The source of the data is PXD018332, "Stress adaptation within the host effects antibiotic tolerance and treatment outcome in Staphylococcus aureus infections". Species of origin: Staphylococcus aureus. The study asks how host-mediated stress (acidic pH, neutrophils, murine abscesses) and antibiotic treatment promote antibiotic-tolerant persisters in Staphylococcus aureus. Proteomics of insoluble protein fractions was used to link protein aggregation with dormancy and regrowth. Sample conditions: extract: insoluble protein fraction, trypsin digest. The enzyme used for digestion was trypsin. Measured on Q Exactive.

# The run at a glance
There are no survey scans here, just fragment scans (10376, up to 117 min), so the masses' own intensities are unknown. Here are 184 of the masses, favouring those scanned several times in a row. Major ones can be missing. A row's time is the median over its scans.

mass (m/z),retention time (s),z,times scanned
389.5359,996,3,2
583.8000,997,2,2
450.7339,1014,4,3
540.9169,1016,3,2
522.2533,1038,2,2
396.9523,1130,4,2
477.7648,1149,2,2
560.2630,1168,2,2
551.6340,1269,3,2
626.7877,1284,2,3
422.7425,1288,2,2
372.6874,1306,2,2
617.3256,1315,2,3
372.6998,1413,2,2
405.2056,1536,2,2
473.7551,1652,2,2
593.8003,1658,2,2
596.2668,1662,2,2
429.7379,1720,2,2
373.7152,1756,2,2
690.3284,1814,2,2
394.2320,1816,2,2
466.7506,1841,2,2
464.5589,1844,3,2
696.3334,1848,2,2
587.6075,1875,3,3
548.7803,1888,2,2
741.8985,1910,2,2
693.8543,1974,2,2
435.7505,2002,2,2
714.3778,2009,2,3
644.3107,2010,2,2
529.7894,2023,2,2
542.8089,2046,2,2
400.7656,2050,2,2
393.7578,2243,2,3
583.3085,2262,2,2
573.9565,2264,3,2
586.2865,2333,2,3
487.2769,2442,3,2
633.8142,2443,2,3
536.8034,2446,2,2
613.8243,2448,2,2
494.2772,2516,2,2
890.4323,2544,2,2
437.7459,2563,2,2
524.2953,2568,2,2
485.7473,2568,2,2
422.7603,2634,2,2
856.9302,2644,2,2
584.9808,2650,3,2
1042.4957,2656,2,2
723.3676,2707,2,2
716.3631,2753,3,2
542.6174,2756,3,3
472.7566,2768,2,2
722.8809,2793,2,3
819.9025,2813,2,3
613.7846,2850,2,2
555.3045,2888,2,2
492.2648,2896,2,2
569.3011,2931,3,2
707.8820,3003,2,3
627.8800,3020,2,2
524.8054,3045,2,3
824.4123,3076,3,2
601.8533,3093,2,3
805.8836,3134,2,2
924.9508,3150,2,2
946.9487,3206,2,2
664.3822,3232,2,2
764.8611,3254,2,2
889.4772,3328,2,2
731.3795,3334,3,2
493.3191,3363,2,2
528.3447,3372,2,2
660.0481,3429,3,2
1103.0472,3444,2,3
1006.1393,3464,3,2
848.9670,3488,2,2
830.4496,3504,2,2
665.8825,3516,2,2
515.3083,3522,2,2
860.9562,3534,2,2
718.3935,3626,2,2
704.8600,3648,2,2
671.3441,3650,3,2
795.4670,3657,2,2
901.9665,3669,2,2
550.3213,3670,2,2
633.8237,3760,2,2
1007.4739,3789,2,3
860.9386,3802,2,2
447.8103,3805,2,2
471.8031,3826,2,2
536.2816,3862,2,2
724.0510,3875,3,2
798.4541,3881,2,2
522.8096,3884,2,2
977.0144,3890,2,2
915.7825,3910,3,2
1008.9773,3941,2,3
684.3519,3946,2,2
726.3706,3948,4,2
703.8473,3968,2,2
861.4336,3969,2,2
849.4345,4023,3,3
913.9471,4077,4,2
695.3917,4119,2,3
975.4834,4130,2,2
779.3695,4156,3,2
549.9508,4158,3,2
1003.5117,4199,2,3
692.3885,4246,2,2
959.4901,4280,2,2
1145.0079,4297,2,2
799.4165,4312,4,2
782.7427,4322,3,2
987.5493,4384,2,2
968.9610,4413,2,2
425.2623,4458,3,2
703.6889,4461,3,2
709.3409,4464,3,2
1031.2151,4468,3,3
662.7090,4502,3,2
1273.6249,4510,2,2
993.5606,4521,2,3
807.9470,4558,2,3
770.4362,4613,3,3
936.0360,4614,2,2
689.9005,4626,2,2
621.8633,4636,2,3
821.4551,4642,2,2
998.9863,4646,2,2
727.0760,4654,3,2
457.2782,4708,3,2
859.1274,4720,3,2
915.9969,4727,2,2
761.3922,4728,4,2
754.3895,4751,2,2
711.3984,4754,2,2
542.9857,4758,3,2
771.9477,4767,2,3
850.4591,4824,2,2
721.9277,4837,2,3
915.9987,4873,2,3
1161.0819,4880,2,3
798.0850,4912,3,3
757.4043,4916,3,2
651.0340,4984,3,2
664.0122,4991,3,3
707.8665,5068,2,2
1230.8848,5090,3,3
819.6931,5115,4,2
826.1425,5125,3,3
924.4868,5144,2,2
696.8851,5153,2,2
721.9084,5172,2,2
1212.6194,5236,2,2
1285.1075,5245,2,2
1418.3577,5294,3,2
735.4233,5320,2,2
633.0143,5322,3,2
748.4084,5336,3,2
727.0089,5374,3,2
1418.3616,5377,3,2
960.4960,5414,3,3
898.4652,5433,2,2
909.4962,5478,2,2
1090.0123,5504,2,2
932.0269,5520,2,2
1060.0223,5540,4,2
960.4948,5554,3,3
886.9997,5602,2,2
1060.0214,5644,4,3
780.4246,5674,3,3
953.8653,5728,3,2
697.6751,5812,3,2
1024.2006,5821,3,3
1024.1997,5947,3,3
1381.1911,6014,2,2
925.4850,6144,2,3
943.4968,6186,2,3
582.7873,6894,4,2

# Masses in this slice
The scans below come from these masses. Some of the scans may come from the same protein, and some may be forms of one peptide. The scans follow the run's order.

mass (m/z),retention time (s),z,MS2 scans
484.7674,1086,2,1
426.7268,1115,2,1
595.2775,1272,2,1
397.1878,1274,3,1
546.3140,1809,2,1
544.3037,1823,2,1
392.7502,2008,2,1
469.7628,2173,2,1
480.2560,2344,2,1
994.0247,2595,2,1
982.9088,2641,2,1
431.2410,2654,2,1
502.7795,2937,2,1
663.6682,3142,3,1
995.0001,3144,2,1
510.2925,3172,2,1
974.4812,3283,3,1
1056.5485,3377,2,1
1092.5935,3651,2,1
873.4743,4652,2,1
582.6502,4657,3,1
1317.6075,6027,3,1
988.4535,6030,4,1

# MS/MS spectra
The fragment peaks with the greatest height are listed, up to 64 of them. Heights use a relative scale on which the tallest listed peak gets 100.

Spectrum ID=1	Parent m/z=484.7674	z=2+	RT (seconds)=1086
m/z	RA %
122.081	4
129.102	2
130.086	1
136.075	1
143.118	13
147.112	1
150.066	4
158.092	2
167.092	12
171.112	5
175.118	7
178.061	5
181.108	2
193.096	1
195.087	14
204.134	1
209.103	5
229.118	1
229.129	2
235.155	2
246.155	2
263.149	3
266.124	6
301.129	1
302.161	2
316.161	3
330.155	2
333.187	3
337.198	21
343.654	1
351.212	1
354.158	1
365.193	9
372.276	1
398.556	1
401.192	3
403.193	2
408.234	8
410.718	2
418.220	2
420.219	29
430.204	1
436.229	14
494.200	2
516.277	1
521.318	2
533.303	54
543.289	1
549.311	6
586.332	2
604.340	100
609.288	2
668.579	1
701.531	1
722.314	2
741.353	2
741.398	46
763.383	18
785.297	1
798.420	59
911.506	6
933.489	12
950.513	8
Peak assignments: y1 175.118 | y2 246.155 | y3 333.187 | y4 420.219 | y5 533.303 | y6 604.340 | y7 741.398 | y8 798.420 | y9 911.506 | b2 171.112 | b4 365.193 | b5 436.229 | b6 549.311 | y1-NH3 158.092 | y2-NH3 229.129 | y3-NH3 316.161 | y4-NH3 403.193 | y5-NH3 516.277 | y6-H2O 586.332 | b5-H2O 418.220 | a2 143.118 | a4 337.198 | a5 408.234 | a6 521.318 | int. GH-CO 167.092 | int. HA-CO 181.108 | int. GH 195.087 | int. HA 209.103 | int. GHA 266.124
Proposed sequence: GLGHAISSAR (99%)
From: UTP--glucose-1-phosphate uridylyltransferase (gtaB, Q99RD4)

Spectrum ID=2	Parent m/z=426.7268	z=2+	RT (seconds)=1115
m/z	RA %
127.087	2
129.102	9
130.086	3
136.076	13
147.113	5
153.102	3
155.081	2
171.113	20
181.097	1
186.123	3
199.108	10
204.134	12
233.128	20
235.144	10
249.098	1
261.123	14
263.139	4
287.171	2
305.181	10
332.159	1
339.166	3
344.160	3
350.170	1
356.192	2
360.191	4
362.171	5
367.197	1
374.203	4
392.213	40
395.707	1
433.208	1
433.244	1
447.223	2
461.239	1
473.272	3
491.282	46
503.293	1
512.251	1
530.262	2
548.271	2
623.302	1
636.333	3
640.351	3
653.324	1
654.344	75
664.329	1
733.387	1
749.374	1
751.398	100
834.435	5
Peak assignments: y1 147.113 | y2 204.134 | y3 305.181 | y4 392.213 | y5 491.282 | y6 654.344 | y7 751.398 | b2 199.108 | b3 362.171 | b4 461.239 | b5 548.271 | y1-H2O 129.102 | y1-NH3 130.086 | y2-H2O 186.123 | y3-H2O 287.171 | y4-H2O 374.203 | y5-H2O 473.272 | y6-H2O 636.333 | y7-H2O 733.387 | y7-H2O++ 367.197 | b2-H2O 181.097 | b3-H2O 344.160 | b5-H2O 530.262 | a2 171.113 | a4 433.244 | int. PY-CO 233.128 | int. YV-CO 235.144 | int. PY 261.123 | int. YV 263.139 | int. YVS-H2O 332.159 | int. YVS 350.170 | int. PYV 360.191 | int. PYVS 447.223 | Y immonium 136.076
Proposed sequence: TPYVSTGK (99%)
From: Carbamoyl phosphate synthase small chain (carA, P63729)

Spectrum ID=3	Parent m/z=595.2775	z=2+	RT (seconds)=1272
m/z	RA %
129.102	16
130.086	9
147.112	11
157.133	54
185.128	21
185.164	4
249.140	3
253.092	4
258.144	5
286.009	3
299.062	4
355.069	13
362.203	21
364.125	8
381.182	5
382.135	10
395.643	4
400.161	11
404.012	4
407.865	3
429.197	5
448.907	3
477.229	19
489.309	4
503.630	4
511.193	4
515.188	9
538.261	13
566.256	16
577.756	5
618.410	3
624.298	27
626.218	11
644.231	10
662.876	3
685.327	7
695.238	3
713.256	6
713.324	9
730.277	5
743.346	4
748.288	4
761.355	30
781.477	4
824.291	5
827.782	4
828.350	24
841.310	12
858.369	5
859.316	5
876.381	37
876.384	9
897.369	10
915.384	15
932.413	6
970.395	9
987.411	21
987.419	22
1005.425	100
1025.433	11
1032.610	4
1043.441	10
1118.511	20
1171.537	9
Peak assignments: y1 147.112 | y3 362.203 | y4 477.229 | y5 624.298 | y6 761.355 | y6++ 381.182 | y7 876.384 | y8 1005.425 | y9 1118.511 | b2 185.128 | b4 429.197 | b5 566.256 | b6 713.324 | b7 828.350 | b8 915.384 | b9 1043.441 | y1-H2O 129.102 | y1-NH3 130.086 | y2-NH3 258.144 | y6-H2O 743.346 | y7-H2O 858.369 | y8-H2O 987.419 | b8-H2O 897.369 | b9-H2O 1025.433 | a2 157.133 | a5 538.261 | a6 685.327 | int. DH 253.092 | int. EDH-H2O 364.125 | int. EDH 382.135 | int. DHF 400.161 | int. DHFD 515.188
Proposed sequence: AIEDHFDSQK (99%)
From: UTP--glucose-1-phosphate uridylyltransferase (gtaB, Q99RD4)

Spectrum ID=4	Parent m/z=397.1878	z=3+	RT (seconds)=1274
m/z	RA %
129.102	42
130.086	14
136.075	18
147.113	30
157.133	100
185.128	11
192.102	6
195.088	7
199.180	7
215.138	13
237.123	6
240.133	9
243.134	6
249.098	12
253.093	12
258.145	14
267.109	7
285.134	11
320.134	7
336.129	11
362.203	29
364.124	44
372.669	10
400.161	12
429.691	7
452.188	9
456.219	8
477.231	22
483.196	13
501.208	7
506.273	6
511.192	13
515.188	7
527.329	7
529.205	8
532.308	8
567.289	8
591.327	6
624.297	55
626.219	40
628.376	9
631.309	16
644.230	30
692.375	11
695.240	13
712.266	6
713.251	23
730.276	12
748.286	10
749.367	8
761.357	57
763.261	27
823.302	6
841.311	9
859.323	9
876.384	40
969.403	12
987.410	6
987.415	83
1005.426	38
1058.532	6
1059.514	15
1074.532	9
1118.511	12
Same neutral mass as scan 3, at another charge and at about the same time. Recurring here: scan 3's y1, y3, y4, y5, y6, y7, y8 and y9.
Peak assignments: y1 147.113 | y3 362.203 | y4 477.231 | y5 624.297 | y6 761.357 | y7 876.384 | y8 1005.426 | y9 1118.511 | b2 185.128 | y1-H2O 129.102 | y1-NH3 130.086 | y2-NH3 258.145 | y6-NH3++ 372.669 | y7-H2O++ 429.691 | y8-H2O 987.415 | a2 157.133 | int. IE-CO 215.138 | int. IE 243.134 | int. DH 253.093 | int. HF 285.134 | int. DHF 400.161 | int. DHFD 515.188 | int. EDHF 529.205
Proposed sequence: AIEDHFDSQK (99%)
From: UTP--glucose-1-phosphate uridylyltransferase (gtaB, Q99RD4)

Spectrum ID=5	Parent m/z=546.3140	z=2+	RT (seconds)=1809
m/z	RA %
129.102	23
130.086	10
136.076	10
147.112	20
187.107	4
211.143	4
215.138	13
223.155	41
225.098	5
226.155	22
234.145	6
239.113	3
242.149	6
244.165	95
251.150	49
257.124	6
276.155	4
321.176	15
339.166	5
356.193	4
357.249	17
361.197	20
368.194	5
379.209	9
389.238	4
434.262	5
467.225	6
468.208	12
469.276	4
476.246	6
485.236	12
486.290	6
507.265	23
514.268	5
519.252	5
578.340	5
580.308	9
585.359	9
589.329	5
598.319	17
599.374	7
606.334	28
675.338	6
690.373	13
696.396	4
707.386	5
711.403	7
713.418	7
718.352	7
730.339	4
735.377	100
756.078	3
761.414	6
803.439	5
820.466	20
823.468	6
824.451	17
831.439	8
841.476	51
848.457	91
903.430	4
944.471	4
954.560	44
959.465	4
Peak assignments: y1 147.112 | y2 244.165 | y3 357.249 | y4 486.290 | y5 585.359 | y6 713.418 | y7 841.476 | y8 954.560 | b2 251.150 | b3 379.209 | b4 507.265 | b5 606.334 | b6 735.377 | b6++ 368.194 | b7 848.457 | y1-H2O 129.102 | y1-NH3 130.086 | y2-H2O 226.155 | y6-NH3 696.396 | y7-H2O 823.468 | y7-NH3 824.451 | b3-H2O 361.197 | b6-NH3 718.352 | b7-NH3 831.439 | a2 223.155 | a5 578.340 | a6 707.386 | a7 820.466 | int. LP 211.143 | int. LQ 242.149 | int. QQ 257.124 | int. QQV 356.193 | int. LQQV 469.276 | int. QQVE 485.236
Proposed sequence: HLQQVELPK (99%)
From: Carbamoyl phosphate synthase small chain (carA, P63729)
Probably co-isolated: EISATIETAR [z=2] - y4 476.246 | y5 589.329 | y6 690.373 | y7 761.414

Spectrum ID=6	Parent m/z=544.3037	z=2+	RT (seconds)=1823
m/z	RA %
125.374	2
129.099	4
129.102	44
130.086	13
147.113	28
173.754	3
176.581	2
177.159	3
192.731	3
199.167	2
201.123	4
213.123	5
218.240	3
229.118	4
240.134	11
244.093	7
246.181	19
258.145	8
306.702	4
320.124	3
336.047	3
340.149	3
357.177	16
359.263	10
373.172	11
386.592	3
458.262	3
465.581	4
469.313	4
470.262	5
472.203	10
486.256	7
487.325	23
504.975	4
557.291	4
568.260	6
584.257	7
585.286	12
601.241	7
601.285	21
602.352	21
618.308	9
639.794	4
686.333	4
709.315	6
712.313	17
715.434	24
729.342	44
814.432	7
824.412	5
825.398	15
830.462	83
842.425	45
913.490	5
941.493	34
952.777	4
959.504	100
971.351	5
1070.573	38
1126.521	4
Peak assignments: y1 147.113 | y2 246.181 | y3 359.263 | y4 487.325 | y5 602.352 | y6 715.434 | y7 830.462 | y8 959.504 | b2 258.145 | b3 373.172 | b4 486.256 | b5 601.285 | b6 729.342 | b7 842.425 | b8 941.493 | y1-H2O 129.102 | y1-NH3 130.086 | y4-H2O 469.313 | b2-H2O 240.134 | b5-NH3 584.257 | b6-NH3 712.313 | b7-H2O 824.412 | b7-NH3 825.398 | a4 458.262 | a7 814.432 | int. DI-CO 201.123 | int. DI 229.118 | int. DQ 244.093 | int. IDQ 357.177 | int. IDQL 470.262 | int. DIDQ 472.203
Proposed sequence: KEDIDQLVK (99%)
From: Carbamoyl phosphate synthase small chain (carA, P63729)

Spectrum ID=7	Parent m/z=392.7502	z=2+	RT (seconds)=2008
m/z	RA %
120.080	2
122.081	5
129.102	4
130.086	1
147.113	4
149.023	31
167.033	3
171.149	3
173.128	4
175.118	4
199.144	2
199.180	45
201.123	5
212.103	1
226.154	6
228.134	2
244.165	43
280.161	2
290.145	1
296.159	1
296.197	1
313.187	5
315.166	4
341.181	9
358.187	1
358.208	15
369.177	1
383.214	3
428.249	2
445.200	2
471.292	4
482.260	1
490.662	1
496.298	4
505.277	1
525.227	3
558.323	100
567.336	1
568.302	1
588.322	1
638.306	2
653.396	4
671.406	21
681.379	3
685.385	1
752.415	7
Peak assignments: y1 147.113 | y2 244.165 | y3 358.208 | y4 471.292 | y6 671.406 | y1-H2O 129.102 | y1-NH3 130.086 | y2-H2O 226.154 | y3-NH3 341.181 | y6-H2O 653.396 | b3-H2O 296.197 | int. VTLN 428.249
Proposed sequence: LVTLNPK (95%)
From: Glycoside hydrolase family protein (GQX37_14975, A0A6B5QAU6)

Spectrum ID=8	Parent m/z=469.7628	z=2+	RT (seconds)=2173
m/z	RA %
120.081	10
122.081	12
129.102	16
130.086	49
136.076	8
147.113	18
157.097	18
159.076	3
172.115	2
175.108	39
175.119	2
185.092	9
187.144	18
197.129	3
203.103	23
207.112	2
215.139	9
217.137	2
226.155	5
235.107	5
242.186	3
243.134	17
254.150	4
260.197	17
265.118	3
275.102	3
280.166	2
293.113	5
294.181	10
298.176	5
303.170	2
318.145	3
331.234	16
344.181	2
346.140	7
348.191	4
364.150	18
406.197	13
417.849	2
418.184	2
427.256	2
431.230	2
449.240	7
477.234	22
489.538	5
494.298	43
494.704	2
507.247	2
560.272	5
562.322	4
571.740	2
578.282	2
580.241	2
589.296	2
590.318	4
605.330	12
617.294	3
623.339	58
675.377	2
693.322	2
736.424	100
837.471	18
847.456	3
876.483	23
Peak assignments: y1 147.113 | y2 260.197 | y3 331.234 | y4 494.298 | y5 623.339 | y6 736.424 | y7 837.471 | b2 203.103 | y1-H2O 129.102 | y1-NH3 130.086 | y2-H2O 242.186 | y5-H2O 605.330 | y5-H2O++ 303.170 | b2-H2O 185.092 | b3-H2O 298.176 | a2 175.108 | int. TI-CO 187.144 | int. TI-H2O 197.129 | int. YA-CO 207.112 | int. TI 215.139 | int. YA 235.107 | int. IE 243.134 | int. EY-CO 265.118 | int. EY-H2O 275.102 | int. EY 293.113 | int. TIE 344.181 | int. EYA-H2O 346.140 | int. YAL 348.191 | int. EYA 364.150 | int. IEY 406.197 | int. IEYA 477.234 | int. TIEY 507.247 | Y immonium 136.076
Proposed sequence: TTIEYALK (99%)
From: UTP--glucose-1-phosphate uridylyltransferase (gtaB, Q99RD4)

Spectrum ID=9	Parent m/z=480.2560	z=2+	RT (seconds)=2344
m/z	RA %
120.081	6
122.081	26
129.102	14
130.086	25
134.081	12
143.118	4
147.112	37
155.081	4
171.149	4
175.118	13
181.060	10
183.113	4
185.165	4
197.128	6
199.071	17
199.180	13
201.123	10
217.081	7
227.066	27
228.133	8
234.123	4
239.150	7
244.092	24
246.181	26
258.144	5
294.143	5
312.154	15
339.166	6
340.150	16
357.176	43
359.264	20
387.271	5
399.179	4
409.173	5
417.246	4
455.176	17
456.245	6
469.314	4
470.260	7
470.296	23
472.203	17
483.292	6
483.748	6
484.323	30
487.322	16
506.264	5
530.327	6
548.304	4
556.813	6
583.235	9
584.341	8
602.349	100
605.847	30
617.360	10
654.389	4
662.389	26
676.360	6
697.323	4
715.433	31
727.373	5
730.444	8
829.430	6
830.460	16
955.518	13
Relative to scan 6, this peptide measures about 128.10 Da lighter. The peaks in common include scan 6's y1, y2, y3, y4, y5, y6 and y7.
Peak assignments: y1 147.112 | y2 246.181 | y3 359.264 | y4 487.322 | y5 602.349 | y6 715.433 | y7 830.460 | y1-H2O 129.102 | y1-NH3 130.086 | y4-H2O 469.314 | y4-NH3 470.296 | y5-H2O 584.341 | b2-H2O 227.066 | b3-H2O 340.150 | b4-H2O 455.176 | b5-H2O 583.235 | a2 217.081 | int. DQ 244.092 | int. IDQ 357.176 | int. DQLV 456.245 | int. IDQL 470.260 | int. DIDQ 472.203
Proposed sequence: EDIDQLVK (99%)
From: Carbamoyl phosphate synthase small chain (carA, P63729)

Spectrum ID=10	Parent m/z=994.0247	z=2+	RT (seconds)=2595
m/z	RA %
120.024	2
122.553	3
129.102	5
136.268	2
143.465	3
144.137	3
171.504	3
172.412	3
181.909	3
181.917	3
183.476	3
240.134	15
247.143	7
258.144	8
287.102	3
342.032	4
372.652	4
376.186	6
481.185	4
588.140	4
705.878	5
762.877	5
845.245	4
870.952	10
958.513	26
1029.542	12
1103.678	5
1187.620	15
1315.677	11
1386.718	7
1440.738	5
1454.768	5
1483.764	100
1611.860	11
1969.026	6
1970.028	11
Peak assignments: y12 1187.620 | y13 1315.677 | y14 1386.718 | y15 1483.764 | y16 1611.860 | y17++ 870.952 | b2 247.143 | b3 376.186 | b10 1029.542 | b14 1440.738 | int. EK-H2O 240.134 | int. EK 258.144
Proposed sequence: FVEKPAQGTAPSNLAIMGR (99%)
From: UTP--glucose-1-phosphate uridylyltransferase (gtaB, Q99RD4)

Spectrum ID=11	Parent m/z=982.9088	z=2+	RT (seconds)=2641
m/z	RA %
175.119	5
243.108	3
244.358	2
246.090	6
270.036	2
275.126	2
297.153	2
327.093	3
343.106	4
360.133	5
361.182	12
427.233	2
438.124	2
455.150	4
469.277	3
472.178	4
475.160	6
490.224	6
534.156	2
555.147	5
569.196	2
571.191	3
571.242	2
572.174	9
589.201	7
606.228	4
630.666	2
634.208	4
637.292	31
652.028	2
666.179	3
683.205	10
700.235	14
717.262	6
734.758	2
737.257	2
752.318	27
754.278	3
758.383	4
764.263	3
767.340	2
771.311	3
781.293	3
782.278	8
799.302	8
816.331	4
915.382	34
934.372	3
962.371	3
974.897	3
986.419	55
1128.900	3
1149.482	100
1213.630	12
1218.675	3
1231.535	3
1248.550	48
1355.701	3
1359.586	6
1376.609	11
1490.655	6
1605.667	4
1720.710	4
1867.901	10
Peak assignments: y1 175.119 | y3 361.182 | y4 490.224 | y5 637.292 | y6 752.318 | y7 915.382 | y8 986.419 | y9 1149.482 | y10 1248.550 | y11 1376.609 | y12 1490.655 | y13 1605.667 | b2 246.090 | b3 360.133 | b4 475.160 | b5 589.201 | b6 717.262 | b7 816.331 | y11-NH3 1359.586 | b3-NH3 343.106 | b5-H2O 571.191 | b5-NH3 572.174 | b6-NH3 700.235 | b7-NH3 799.302 | b8-NH3 962.371 | int. NQ 243.108 | int. NDNQ 472.178
Proposed sequence: MNNDNQVYAYDFEGER (99%)
From: UTP--glucose-1-phosphate uridylyltransferase (gtaB, Q99RD4)

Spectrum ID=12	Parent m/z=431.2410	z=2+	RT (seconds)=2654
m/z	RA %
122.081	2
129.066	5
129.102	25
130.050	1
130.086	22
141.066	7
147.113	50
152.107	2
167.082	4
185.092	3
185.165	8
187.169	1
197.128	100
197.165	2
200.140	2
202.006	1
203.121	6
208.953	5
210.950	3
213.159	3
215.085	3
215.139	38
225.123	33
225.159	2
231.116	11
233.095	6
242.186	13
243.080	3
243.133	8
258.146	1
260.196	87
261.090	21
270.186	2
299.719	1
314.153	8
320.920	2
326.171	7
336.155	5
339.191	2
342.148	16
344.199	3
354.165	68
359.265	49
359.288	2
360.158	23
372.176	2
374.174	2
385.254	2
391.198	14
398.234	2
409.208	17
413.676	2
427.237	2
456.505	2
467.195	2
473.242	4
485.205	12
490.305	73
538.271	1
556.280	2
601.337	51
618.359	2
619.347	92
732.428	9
Peak assignments: y1 147.113 | y2 260.196 | y3 359.265 | y4 490.305 | y5 619.347 | y6 732.428 | b2 243.133 | b3 372.176 | y1-H2O 129.102 | y1-NH3 130.086 | y2-H2O 242.186 | y5-H2O 601.337 | b2-H2O 225.123 | b3-H2O 354.165 | b4-H2O 485.205 | a2 215.139 | int. VL-CO 185.165 | int. MV-CO 203.121 | int. VL 213.159 | int. MV 231.116 | int. EM-CO 233.095 | int. EM-H2O 243.080 | int. EM 261.090 | int. EMV-H2O 342.148 | int. MVL 344.199 | int. EMV 360.158 | int. LEM 374.174 | int. LEMV 473.242
Proposed sequence: ELEMVLK (99%)
From: UTP--glucose-1-phosphate uridylyltransferase (gtaB, Q99RD4)

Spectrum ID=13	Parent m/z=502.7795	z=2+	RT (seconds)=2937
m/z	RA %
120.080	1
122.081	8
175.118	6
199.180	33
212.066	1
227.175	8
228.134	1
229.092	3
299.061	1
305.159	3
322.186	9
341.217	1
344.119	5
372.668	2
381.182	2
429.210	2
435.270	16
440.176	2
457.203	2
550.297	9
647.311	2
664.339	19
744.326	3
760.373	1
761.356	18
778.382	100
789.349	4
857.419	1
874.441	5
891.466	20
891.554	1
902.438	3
Peak assignments: y1 175.118 | y2 322.186 | y3 435.270 | y4 550.297 | y5 664.339 | y6 778.382 | y7 891.466 | b2 227.175 | b3 341.217 | y2-NH3 305.159 | y5-NH3 647.311 | y6-H2O 760.373 | y6-NH3 761.356 | y6-NH3++ 381.182 | y7-NH3 874.441 | a2 199.180 | int. LN 228.134 | int. NN 229.092 | int. NND 344.119 | int. LNND 457.203 | F immonium 120.080
Proposed sequence: LLNNDIFR (99%)
From: Biotin carboxylase (QU38_09300, A0AA40JNC2)

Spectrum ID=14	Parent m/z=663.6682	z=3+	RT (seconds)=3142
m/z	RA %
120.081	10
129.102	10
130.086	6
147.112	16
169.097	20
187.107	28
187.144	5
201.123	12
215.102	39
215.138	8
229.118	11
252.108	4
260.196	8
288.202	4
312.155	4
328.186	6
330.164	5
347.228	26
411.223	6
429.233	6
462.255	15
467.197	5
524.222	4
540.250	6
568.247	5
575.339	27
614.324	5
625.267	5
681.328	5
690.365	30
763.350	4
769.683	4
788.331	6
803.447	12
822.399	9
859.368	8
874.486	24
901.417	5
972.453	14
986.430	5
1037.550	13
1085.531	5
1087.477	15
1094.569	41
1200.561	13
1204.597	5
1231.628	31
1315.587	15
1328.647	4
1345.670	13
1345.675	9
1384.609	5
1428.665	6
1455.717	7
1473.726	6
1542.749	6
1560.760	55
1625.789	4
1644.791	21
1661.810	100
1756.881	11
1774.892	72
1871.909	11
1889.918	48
Peak assignments: y1 147.112 | y2 260.196 | y3 347.228 | y4 462.255 | y5 575.339 | y6 690.365 | y7 803.447 | y8 874.486 | y9 1037.550 | y10 1094.569 | y11 1231.628 | y12 1345.675 | y13 1473.726 | y14 1560.760 | y15 1661.810 | y16 1774.892 | y17 1889.918 | b2 215.102 | b3 328.186 | b4 429.233 | y1-H2O 129.102 | y1-NH3 130.086 | y12-NH3 1328.647 | y13-H2O 1455.717 | y14-H2O 1542.749 | y15-NH3 1644.791 | y15-H2O++ 822.399 | y16-H2O 1756.881 | y17-H2O 1871.909 | b4-H2O 411.223 | a2 187.107 | int. IT-CO 187.144 | int. SL 201.123 | int. IT 215.138 | int. DI 229.118 | int. NH 252.108 | int. DIT-H2O 312.155 | int. DIT 330.164 | int. SQNH 467.197
Proposed sequence: VDITSQNHGYAIDIDSLK (99%)
From: Carbamoyl phosphate synthase small chain (carA, P63729)

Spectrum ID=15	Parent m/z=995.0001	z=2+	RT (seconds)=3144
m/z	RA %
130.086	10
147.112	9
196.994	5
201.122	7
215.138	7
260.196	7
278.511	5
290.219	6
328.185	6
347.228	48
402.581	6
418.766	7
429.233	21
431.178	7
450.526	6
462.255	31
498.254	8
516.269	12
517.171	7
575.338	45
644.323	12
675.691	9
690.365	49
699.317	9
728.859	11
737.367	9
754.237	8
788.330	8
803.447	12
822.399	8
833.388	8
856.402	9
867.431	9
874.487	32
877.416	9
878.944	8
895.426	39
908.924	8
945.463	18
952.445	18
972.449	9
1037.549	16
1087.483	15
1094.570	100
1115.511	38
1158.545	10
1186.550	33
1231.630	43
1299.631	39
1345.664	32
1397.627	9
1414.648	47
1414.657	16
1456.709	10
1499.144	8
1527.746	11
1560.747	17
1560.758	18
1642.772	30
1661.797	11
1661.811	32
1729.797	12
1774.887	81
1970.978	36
Same neutral mass as scan 14, in a different charge state and at about the same time. Recurring here: scan 14's y8, y9, y10, y11, y12, y14, y15 and y16.
Peak assignments: y1 147.112 | y2 260.196 | y3 347.228 | y4 462.255 | y5 575.338 | y6 690.365 | y7 803.447 | y8 874.487 | y9 1037.549 | y10 1094.570 | y11 1231.630 | y12 1345.664 | y13++ 737.367 | y14 1560.758 | y15 1661.811 | y16 1774.887 | y17++ 945.463 | b3 328.185 | b4 429.233 | b5 516.269 | b6 644.323 | b8 895.426 | b9 952.445 | b10 1115.511 | b11 1186.550 | b12 1299.631 | b13 1414.657 | b14 1527.746 | b15 1642.772 | b16 1729.797 | y1-NH3 130.086 | y13-NH3 1456.709 | y13-NH3++ 728.859 | y15-H2O++ 822.399 | y16-H2O++ 878.944 | b5-H2O 498.254 | b8-H2O 877.416 | b13-NH3 1397.627 | b13-NH3++ 699.317 | b16-H2O++ 856.402 | a8 867.431 | a11 1158.545 | int. SL 201.122 | int. IT 215.138 | int. DIDS 431.178
Proposed sequence: VDITSQNHGYAIDIDSLK (99%)
From: Carbamoyl phosphate synthase small chain (carA, P63729)

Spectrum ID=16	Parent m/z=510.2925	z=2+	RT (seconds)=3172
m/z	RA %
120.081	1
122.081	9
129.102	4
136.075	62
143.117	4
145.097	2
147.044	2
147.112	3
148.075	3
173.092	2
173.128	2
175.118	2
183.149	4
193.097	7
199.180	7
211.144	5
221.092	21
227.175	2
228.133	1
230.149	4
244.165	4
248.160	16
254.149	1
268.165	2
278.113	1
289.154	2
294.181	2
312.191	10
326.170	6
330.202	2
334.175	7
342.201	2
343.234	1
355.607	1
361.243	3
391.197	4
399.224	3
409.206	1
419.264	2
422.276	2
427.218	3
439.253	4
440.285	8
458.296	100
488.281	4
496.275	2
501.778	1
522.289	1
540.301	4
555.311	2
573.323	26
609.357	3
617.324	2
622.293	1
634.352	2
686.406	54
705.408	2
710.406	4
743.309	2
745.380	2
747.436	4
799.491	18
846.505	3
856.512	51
Peak assignments: y1 147.112 | y2 248.160 | y3 361.243 | y4 458.296 | y5 573.323 | y6 686.406 | y7 799.491 | y8 856.512 | b2 221.092 | b3 334.175 | y1-H2O 129.102 | y2-H2O 230.149 | y3-H2O 343.234 | y4-H2O 440.285 | y5-H2O 555.311 | a2 193.097 | p-NH3++ 501.778 | int. PL-CO 183.149 | int. II-CO 199.180 | int. PL 211.144 | int. II 227.175 | int. PLT-H2O 294.181 | int. PLT 312.191 | int. IDP 326.170 | int. IID 342.201 | int. GIID 399.224 | int. DPLT 427.218 | int. IIDP 439.253 | Y immonium 136.075
Proposed sequence: YGIIDPLTK (99%)
From: UTP--glucose-1-phosphate uridylyltransferase (gtaB, Q99RD4)

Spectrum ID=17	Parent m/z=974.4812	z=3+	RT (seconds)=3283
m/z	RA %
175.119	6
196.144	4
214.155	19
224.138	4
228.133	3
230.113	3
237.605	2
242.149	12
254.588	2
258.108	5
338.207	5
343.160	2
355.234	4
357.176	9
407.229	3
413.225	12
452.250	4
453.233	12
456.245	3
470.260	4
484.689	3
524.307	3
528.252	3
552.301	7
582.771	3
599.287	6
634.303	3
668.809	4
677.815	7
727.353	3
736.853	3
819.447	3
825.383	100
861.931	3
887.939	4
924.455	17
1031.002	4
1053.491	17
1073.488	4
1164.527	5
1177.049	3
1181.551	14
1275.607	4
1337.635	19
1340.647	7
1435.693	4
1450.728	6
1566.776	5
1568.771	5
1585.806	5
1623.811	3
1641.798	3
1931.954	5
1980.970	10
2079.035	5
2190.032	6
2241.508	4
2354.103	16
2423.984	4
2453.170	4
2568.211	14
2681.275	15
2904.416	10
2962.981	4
Peak assignments: y1 175.119 | y3 413.225 | y4 528.252 | y5 599.287 | y7 825.383 | y8 924.455 | y9 1053.491 | y10 1181.551 | y12 1337.635 | y13 1450.728 | y18 1931.954 | y19++ 1031.002 | y20 2190.032 | y21++ 1177.049 | y24++ 1340.647 | b2 242.149 | b3 355.234 | b4 470.260 | b15 1641.798 | y10-NH3 1164.527 | y10-NH3++ 582.771 | b2-H2O 224.138 | b3-NH3 338.207 | b4-H2O 452.250 | b4-NH3 453.233 | b5-NH3 552.301 | b11-H2O++ 634.303 | b12-H2O++ 677.815 | b13-H2O++ 727.353 | b14-H2O 1566.776 | b15-H2O 1623.811 | b16-H2O++ 861.931 | b18-NH3 1980.970 | b19-H2O 2079.035 | a2 214.155 | int. VQ 228.133 | int. QE-CO 230.113 | int. QE 258.108 | int. VQE 357.176 | int. VQEV 456.245
Proposed sequence: QLIDVYEETGHSVIGVQEVPEADTHR (99%)
From: UTP--glucose-1-phosphate uridylyltransferase (gtaB, Q99RD4)

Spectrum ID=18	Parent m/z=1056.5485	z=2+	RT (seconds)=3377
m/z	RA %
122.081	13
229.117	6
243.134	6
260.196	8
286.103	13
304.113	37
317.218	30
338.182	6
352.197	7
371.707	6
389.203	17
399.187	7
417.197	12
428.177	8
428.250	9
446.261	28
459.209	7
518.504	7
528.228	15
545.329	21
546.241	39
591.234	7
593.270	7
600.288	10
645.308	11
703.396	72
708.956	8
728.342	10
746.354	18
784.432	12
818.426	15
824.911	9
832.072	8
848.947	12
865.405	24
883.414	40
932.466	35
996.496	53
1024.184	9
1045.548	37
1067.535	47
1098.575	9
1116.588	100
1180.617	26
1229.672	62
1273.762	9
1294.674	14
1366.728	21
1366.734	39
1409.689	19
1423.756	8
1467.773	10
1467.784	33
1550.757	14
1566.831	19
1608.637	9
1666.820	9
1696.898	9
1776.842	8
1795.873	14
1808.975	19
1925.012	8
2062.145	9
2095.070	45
Peak assignments: y2 260.196 | y3 317.218 | y4 446.261 | y5 545.329 | y7 703.396 | y8 818.426 | y9 932.466 | y10 1045.548 | y11 1116.588 | y12 1229.672 | y13 1366.734 | y14 1467.784 | y15 1566.831 | y17 1808.975 | b3 304.113 | b4 417.197 | b5 546.241 | b6 645.308 | b7 746.354 | b8 883.414 | b9 996.496 | b10 1067.535 | b11 1180.617 | b12 1294.674 | b13 1409.689 | b16 1666.820 | b17 1795.873 | y4-H2O 428.250 | y11-H2O 1098.575 | b3-H2O 286.103 | b4-H2O 399.187 | b5-H2O 528.228 | b7-H2O 728.342 | b8-H2O 865.405 | b16-H2O++ 824.911 | a4 389.203 | int. DL 229.117 | int. LE 243.134 | int. VTH 338.182 | int. THL 352.197 | int. TDLE 459.209
Proposed sequence: STDLEVTHLALNDGTVEGLK (99%)
From: Carbamoyl phosphate synthase small chain (carA, P63729)

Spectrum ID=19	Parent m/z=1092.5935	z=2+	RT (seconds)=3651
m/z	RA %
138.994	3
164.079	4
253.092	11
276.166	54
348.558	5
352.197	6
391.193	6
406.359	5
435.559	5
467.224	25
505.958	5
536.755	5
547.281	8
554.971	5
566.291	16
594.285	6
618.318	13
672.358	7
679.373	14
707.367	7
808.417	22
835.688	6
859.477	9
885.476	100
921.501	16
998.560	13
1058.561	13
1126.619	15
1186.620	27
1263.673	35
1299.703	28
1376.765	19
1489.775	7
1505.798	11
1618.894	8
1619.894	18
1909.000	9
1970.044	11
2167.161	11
Peak assignments: y2 276.166 | y3 391.193 | y5 547.281 | y6 618.318 | y9 885.476 | y10 998.560 | y11 1126.619 | y12 1263.673 | y13 1376.765 | y14 1505.798 | y15 1618.894 | y16++ 859.477 | y18 1970.044 | b3 352.197 | b4 467.224 | b5 566.291 | b6 679.373 | b7 808.417 | b8 921.501 | b9 1058.561 | b10 1186.620 | b11 1299.703 | b18 1909.000 | b15-H2O 1619.894 | int. HD 253.092
Proposed sequence: TLHDVLELHQIPGIAGVDTR (99%)
From: Carbamoyl phosphate synthase small chain (carA, P63729)

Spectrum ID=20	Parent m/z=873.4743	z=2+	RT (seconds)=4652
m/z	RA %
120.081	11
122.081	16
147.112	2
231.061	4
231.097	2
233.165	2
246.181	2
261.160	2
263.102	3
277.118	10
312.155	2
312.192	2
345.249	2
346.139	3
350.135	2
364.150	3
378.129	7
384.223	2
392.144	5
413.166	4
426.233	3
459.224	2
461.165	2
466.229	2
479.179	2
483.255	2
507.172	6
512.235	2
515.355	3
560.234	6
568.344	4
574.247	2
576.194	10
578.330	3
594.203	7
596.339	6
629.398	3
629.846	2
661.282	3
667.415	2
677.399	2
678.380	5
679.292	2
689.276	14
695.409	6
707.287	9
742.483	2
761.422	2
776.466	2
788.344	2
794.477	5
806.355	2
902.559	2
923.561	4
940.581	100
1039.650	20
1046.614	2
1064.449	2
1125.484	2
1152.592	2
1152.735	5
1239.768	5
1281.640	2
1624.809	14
Peak assignments: y1 147.112 | y2 246.181 | y3 345.249 | y5 515.355 | y6 629.398 | y7 742.483 | y9 940.581 | y10 1039.650 | y11 1152.735 | y12 1239.768 | b2 231.061 | b3 378.129 | b4 507.172 | b5 594.203 | b6 707.287 | b7 806.355 | y9-NH3 923.561 | b5-H2O 576.194 | b6-H2O 689.276 | b7-H2O 788.344 | a3 350.135 | a4 479.179 | a6 679.292 | int. DF 263.102 | int. FE 277.118 | int. PTL 312.192 | int. FES-H2O 346.139 | int. FES 364.150 | int. NGIV 384.223 | int. DFE 392.144 | int. PTLN 426.233 | int. PTLNG 483.255 | int. PTLNGI 596.339 | F immonium 120.081
Proposed sequence: DDFESLVPTLNGIVVK (90%)
From: Carbamoyl phosphate synthase small chain (carA, P63729)

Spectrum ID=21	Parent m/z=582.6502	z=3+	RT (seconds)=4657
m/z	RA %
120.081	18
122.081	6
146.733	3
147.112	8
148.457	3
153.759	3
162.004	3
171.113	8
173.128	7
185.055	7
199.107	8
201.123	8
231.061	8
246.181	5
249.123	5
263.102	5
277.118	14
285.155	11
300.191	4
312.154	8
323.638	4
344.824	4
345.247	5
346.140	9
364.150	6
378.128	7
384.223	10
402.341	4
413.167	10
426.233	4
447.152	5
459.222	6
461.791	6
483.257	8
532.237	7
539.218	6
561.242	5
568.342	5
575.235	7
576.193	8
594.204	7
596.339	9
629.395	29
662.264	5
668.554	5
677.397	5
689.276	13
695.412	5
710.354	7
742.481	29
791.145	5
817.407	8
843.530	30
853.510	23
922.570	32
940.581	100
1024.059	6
The same neutral mass as scan 20, at another charge and at about the same time. The peaks in common include that scan's b3, b5, y1, y2, y3, y6, y7 and y9.
Peak assignments: y1 147.112 | y2 246.181 | y3 345.247 | y3++ 173.128 | y6 629.395 | y7 742.481 | y8 843.530 | y9 940.581 | b2 231.061 | b3 378.128 | b5 594.204 | y9-H2O 922.570 | y9-H2O++ 461.791 | b5-H2O 576.193 | b6-H2O 689.276 | int. GI 171.113 | int. PT 199.107 | int. SL 201.123 | int. FE-CO 249.123 | int. DF 263.102 | int. FE 277.118 | int. LNG 285.155 | int. SLV 300.191 | int. FES-H2O 346.140 | int. FES 364.150 | int. NGIV 384.223 | int. PTLN 426.233 | int. PTLNG 483.257 | int. PTLNGI 596.339 | F immonium 120.081
Proposed sequence: DDFESLVPTLNGIVVK (99%)
From: Carbamoyl phosphate synthase small chain (carA, P63729)

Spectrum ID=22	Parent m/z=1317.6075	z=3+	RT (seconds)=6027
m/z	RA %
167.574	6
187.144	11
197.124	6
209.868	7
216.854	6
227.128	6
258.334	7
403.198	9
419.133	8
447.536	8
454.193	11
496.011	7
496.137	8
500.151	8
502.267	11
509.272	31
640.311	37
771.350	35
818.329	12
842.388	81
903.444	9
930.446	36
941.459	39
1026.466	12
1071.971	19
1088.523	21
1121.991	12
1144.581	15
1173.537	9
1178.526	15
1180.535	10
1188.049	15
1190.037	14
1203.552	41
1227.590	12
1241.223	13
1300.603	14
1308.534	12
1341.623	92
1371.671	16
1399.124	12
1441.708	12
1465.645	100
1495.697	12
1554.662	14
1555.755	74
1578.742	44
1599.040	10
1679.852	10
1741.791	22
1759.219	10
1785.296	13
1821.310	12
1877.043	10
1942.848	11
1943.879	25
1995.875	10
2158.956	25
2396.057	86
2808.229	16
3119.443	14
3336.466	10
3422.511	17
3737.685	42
Peak assignments: y4 509.272 | y5 640.311 | y6 771.350 | y7 842.388 | y8 941.459 | y9 1088.523 | y10 1203.552 | y12 1465.645 | y13 1578.742 | y14 1741.791 | y16 1942.848 | y21 2396.057 | b10 1144.581 | b13 1441.708 | b14 1555.755 | b22-NH3++ 1178.526 | a2 187.144 | int. PAFS 403.198 | int. PGPSD 454.193 | int. PAFSV 502.267
Proposed sequence: TLPAFSVQYHPEANPGPSDSNYLFDDFVAMMTNFK (90%)
From: Carbamoyl phosphate synthase small chain (carA, P63729)

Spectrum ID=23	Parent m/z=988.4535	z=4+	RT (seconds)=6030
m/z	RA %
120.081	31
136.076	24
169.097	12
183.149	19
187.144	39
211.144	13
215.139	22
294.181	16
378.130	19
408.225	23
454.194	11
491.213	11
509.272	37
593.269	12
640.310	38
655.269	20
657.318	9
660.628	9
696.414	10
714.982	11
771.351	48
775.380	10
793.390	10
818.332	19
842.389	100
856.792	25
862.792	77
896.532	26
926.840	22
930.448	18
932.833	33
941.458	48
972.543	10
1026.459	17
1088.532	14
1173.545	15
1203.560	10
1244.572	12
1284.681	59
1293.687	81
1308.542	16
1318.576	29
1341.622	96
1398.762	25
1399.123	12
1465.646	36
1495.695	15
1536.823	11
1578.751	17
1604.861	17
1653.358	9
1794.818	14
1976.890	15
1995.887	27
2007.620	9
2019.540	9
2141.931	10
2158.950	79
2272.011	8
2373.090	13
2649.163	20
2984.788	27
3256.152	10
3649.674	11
The same neutral mass as scan 22, at another charge and at about the same time. Shared peaks include scan 22's y5, y6, y7, y8, y9, y10, y12 and y13.
Peak assignments: y2 294.181 | y3 408.225 | y4 509.272 | y5 640.310 | y6 771.351 | y7 842.389 | y8 941.458 | y9 1088.532 | y10 1203.560 | y11 1318.576 | y12 1465.646 | y13 1578.751 | b2 215.139 | b22 2373.090 | y10-H2O++ 593.269 | a2 187.144 | int. FDD 378.130 | int. PGPSD 454.194 | int. LFDD 491.213 | F immonium 120.081 | Y immonium 136.076
Proposed sequence: TLPAFSVQYHPEANPGPSDSNYLFDDFVAMMTNFK (90%)
From: Carbamoyl phosphate synthase small chain (carA, P63729)

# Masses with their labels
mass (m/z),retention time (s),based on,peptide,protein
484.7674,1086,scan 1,GLGHAISSAR,gtaB
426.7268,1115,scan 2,TPYVSTGK,carA
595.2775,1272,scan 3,AIEDHFDSQK,gtaB
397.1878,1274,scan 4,AIEDHFDSQK,gtaB
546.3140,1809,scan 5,HLQQVELPK,carA
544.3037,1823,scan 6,KEDIDQLVK,carA
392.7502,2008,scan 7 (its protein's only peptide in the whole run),LVTLNPK,Glycoside hydrolase family protein (A0A6B5QAU6) (rests on one peptide)
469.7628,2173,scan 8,TTIEYALK,gtaB
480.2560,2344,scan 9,EDIDQLVK,carA
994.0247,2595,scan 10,FVEKPAQGTAPSNLAIMGR,gtaB
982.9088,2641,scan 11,MNNDNQVYAYDFEGER,gtaB
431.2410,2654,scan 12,ELEMVLK,gtaB
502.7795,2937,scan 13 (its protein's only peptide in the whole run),LLNNDIFR,Biotin carboxylase (A0AA40JNC2) (rests on one peptide)
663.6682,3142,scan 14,VDITSQNHGYAIDIDSLK,carA
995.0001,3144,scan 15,VDITSQNHGYAIDIDSLK,carA
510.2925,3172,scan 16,YGIIDPLTK,gtaB
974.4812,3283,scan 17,QLIDVYEETGHSVIGVQEVPEADTHR,gtaB
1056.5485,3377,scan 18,STDLEVTHLALNDGTVEGLK,carA
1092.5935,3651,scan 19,TLHDVLELHQIPGIAGVDTR,carA
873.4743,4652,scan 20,DDFESLVPTLNGIVVK,carA
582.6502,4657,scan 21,DDFESLVPTLNGIVVK,carA
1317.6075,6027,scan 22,TLPAFSVQYHPEANPGPSDSNYLFDDFVAMMTNFK,carA
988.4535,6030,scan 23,TLPAFSVQYHPEANPGPSDSNYLFDDFVAMMTNFK,carA

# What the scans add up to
- Scans 1, 3, 4, 8, 10, 11, 12, 16 and 17: 8 peptides of UTP--glucose-1-phosphate uridylyltransferase (gtaB, Q99RD4). These scans cover residues 63-79, 109-118, 144-178, 188-206, 237-252 and 264-271 of its 288 residues.
- Scans 2, 5, 6, 9, 14, 15, 18, 19, 20, 21, 22 and 23: 9 peptides of Carbamoyl phosphate synthase small chain (carA, P63729). These scans cover residues 68-83, 97-116, 136-153, 163-170, 284-321 and 324-358 of its 366 residues.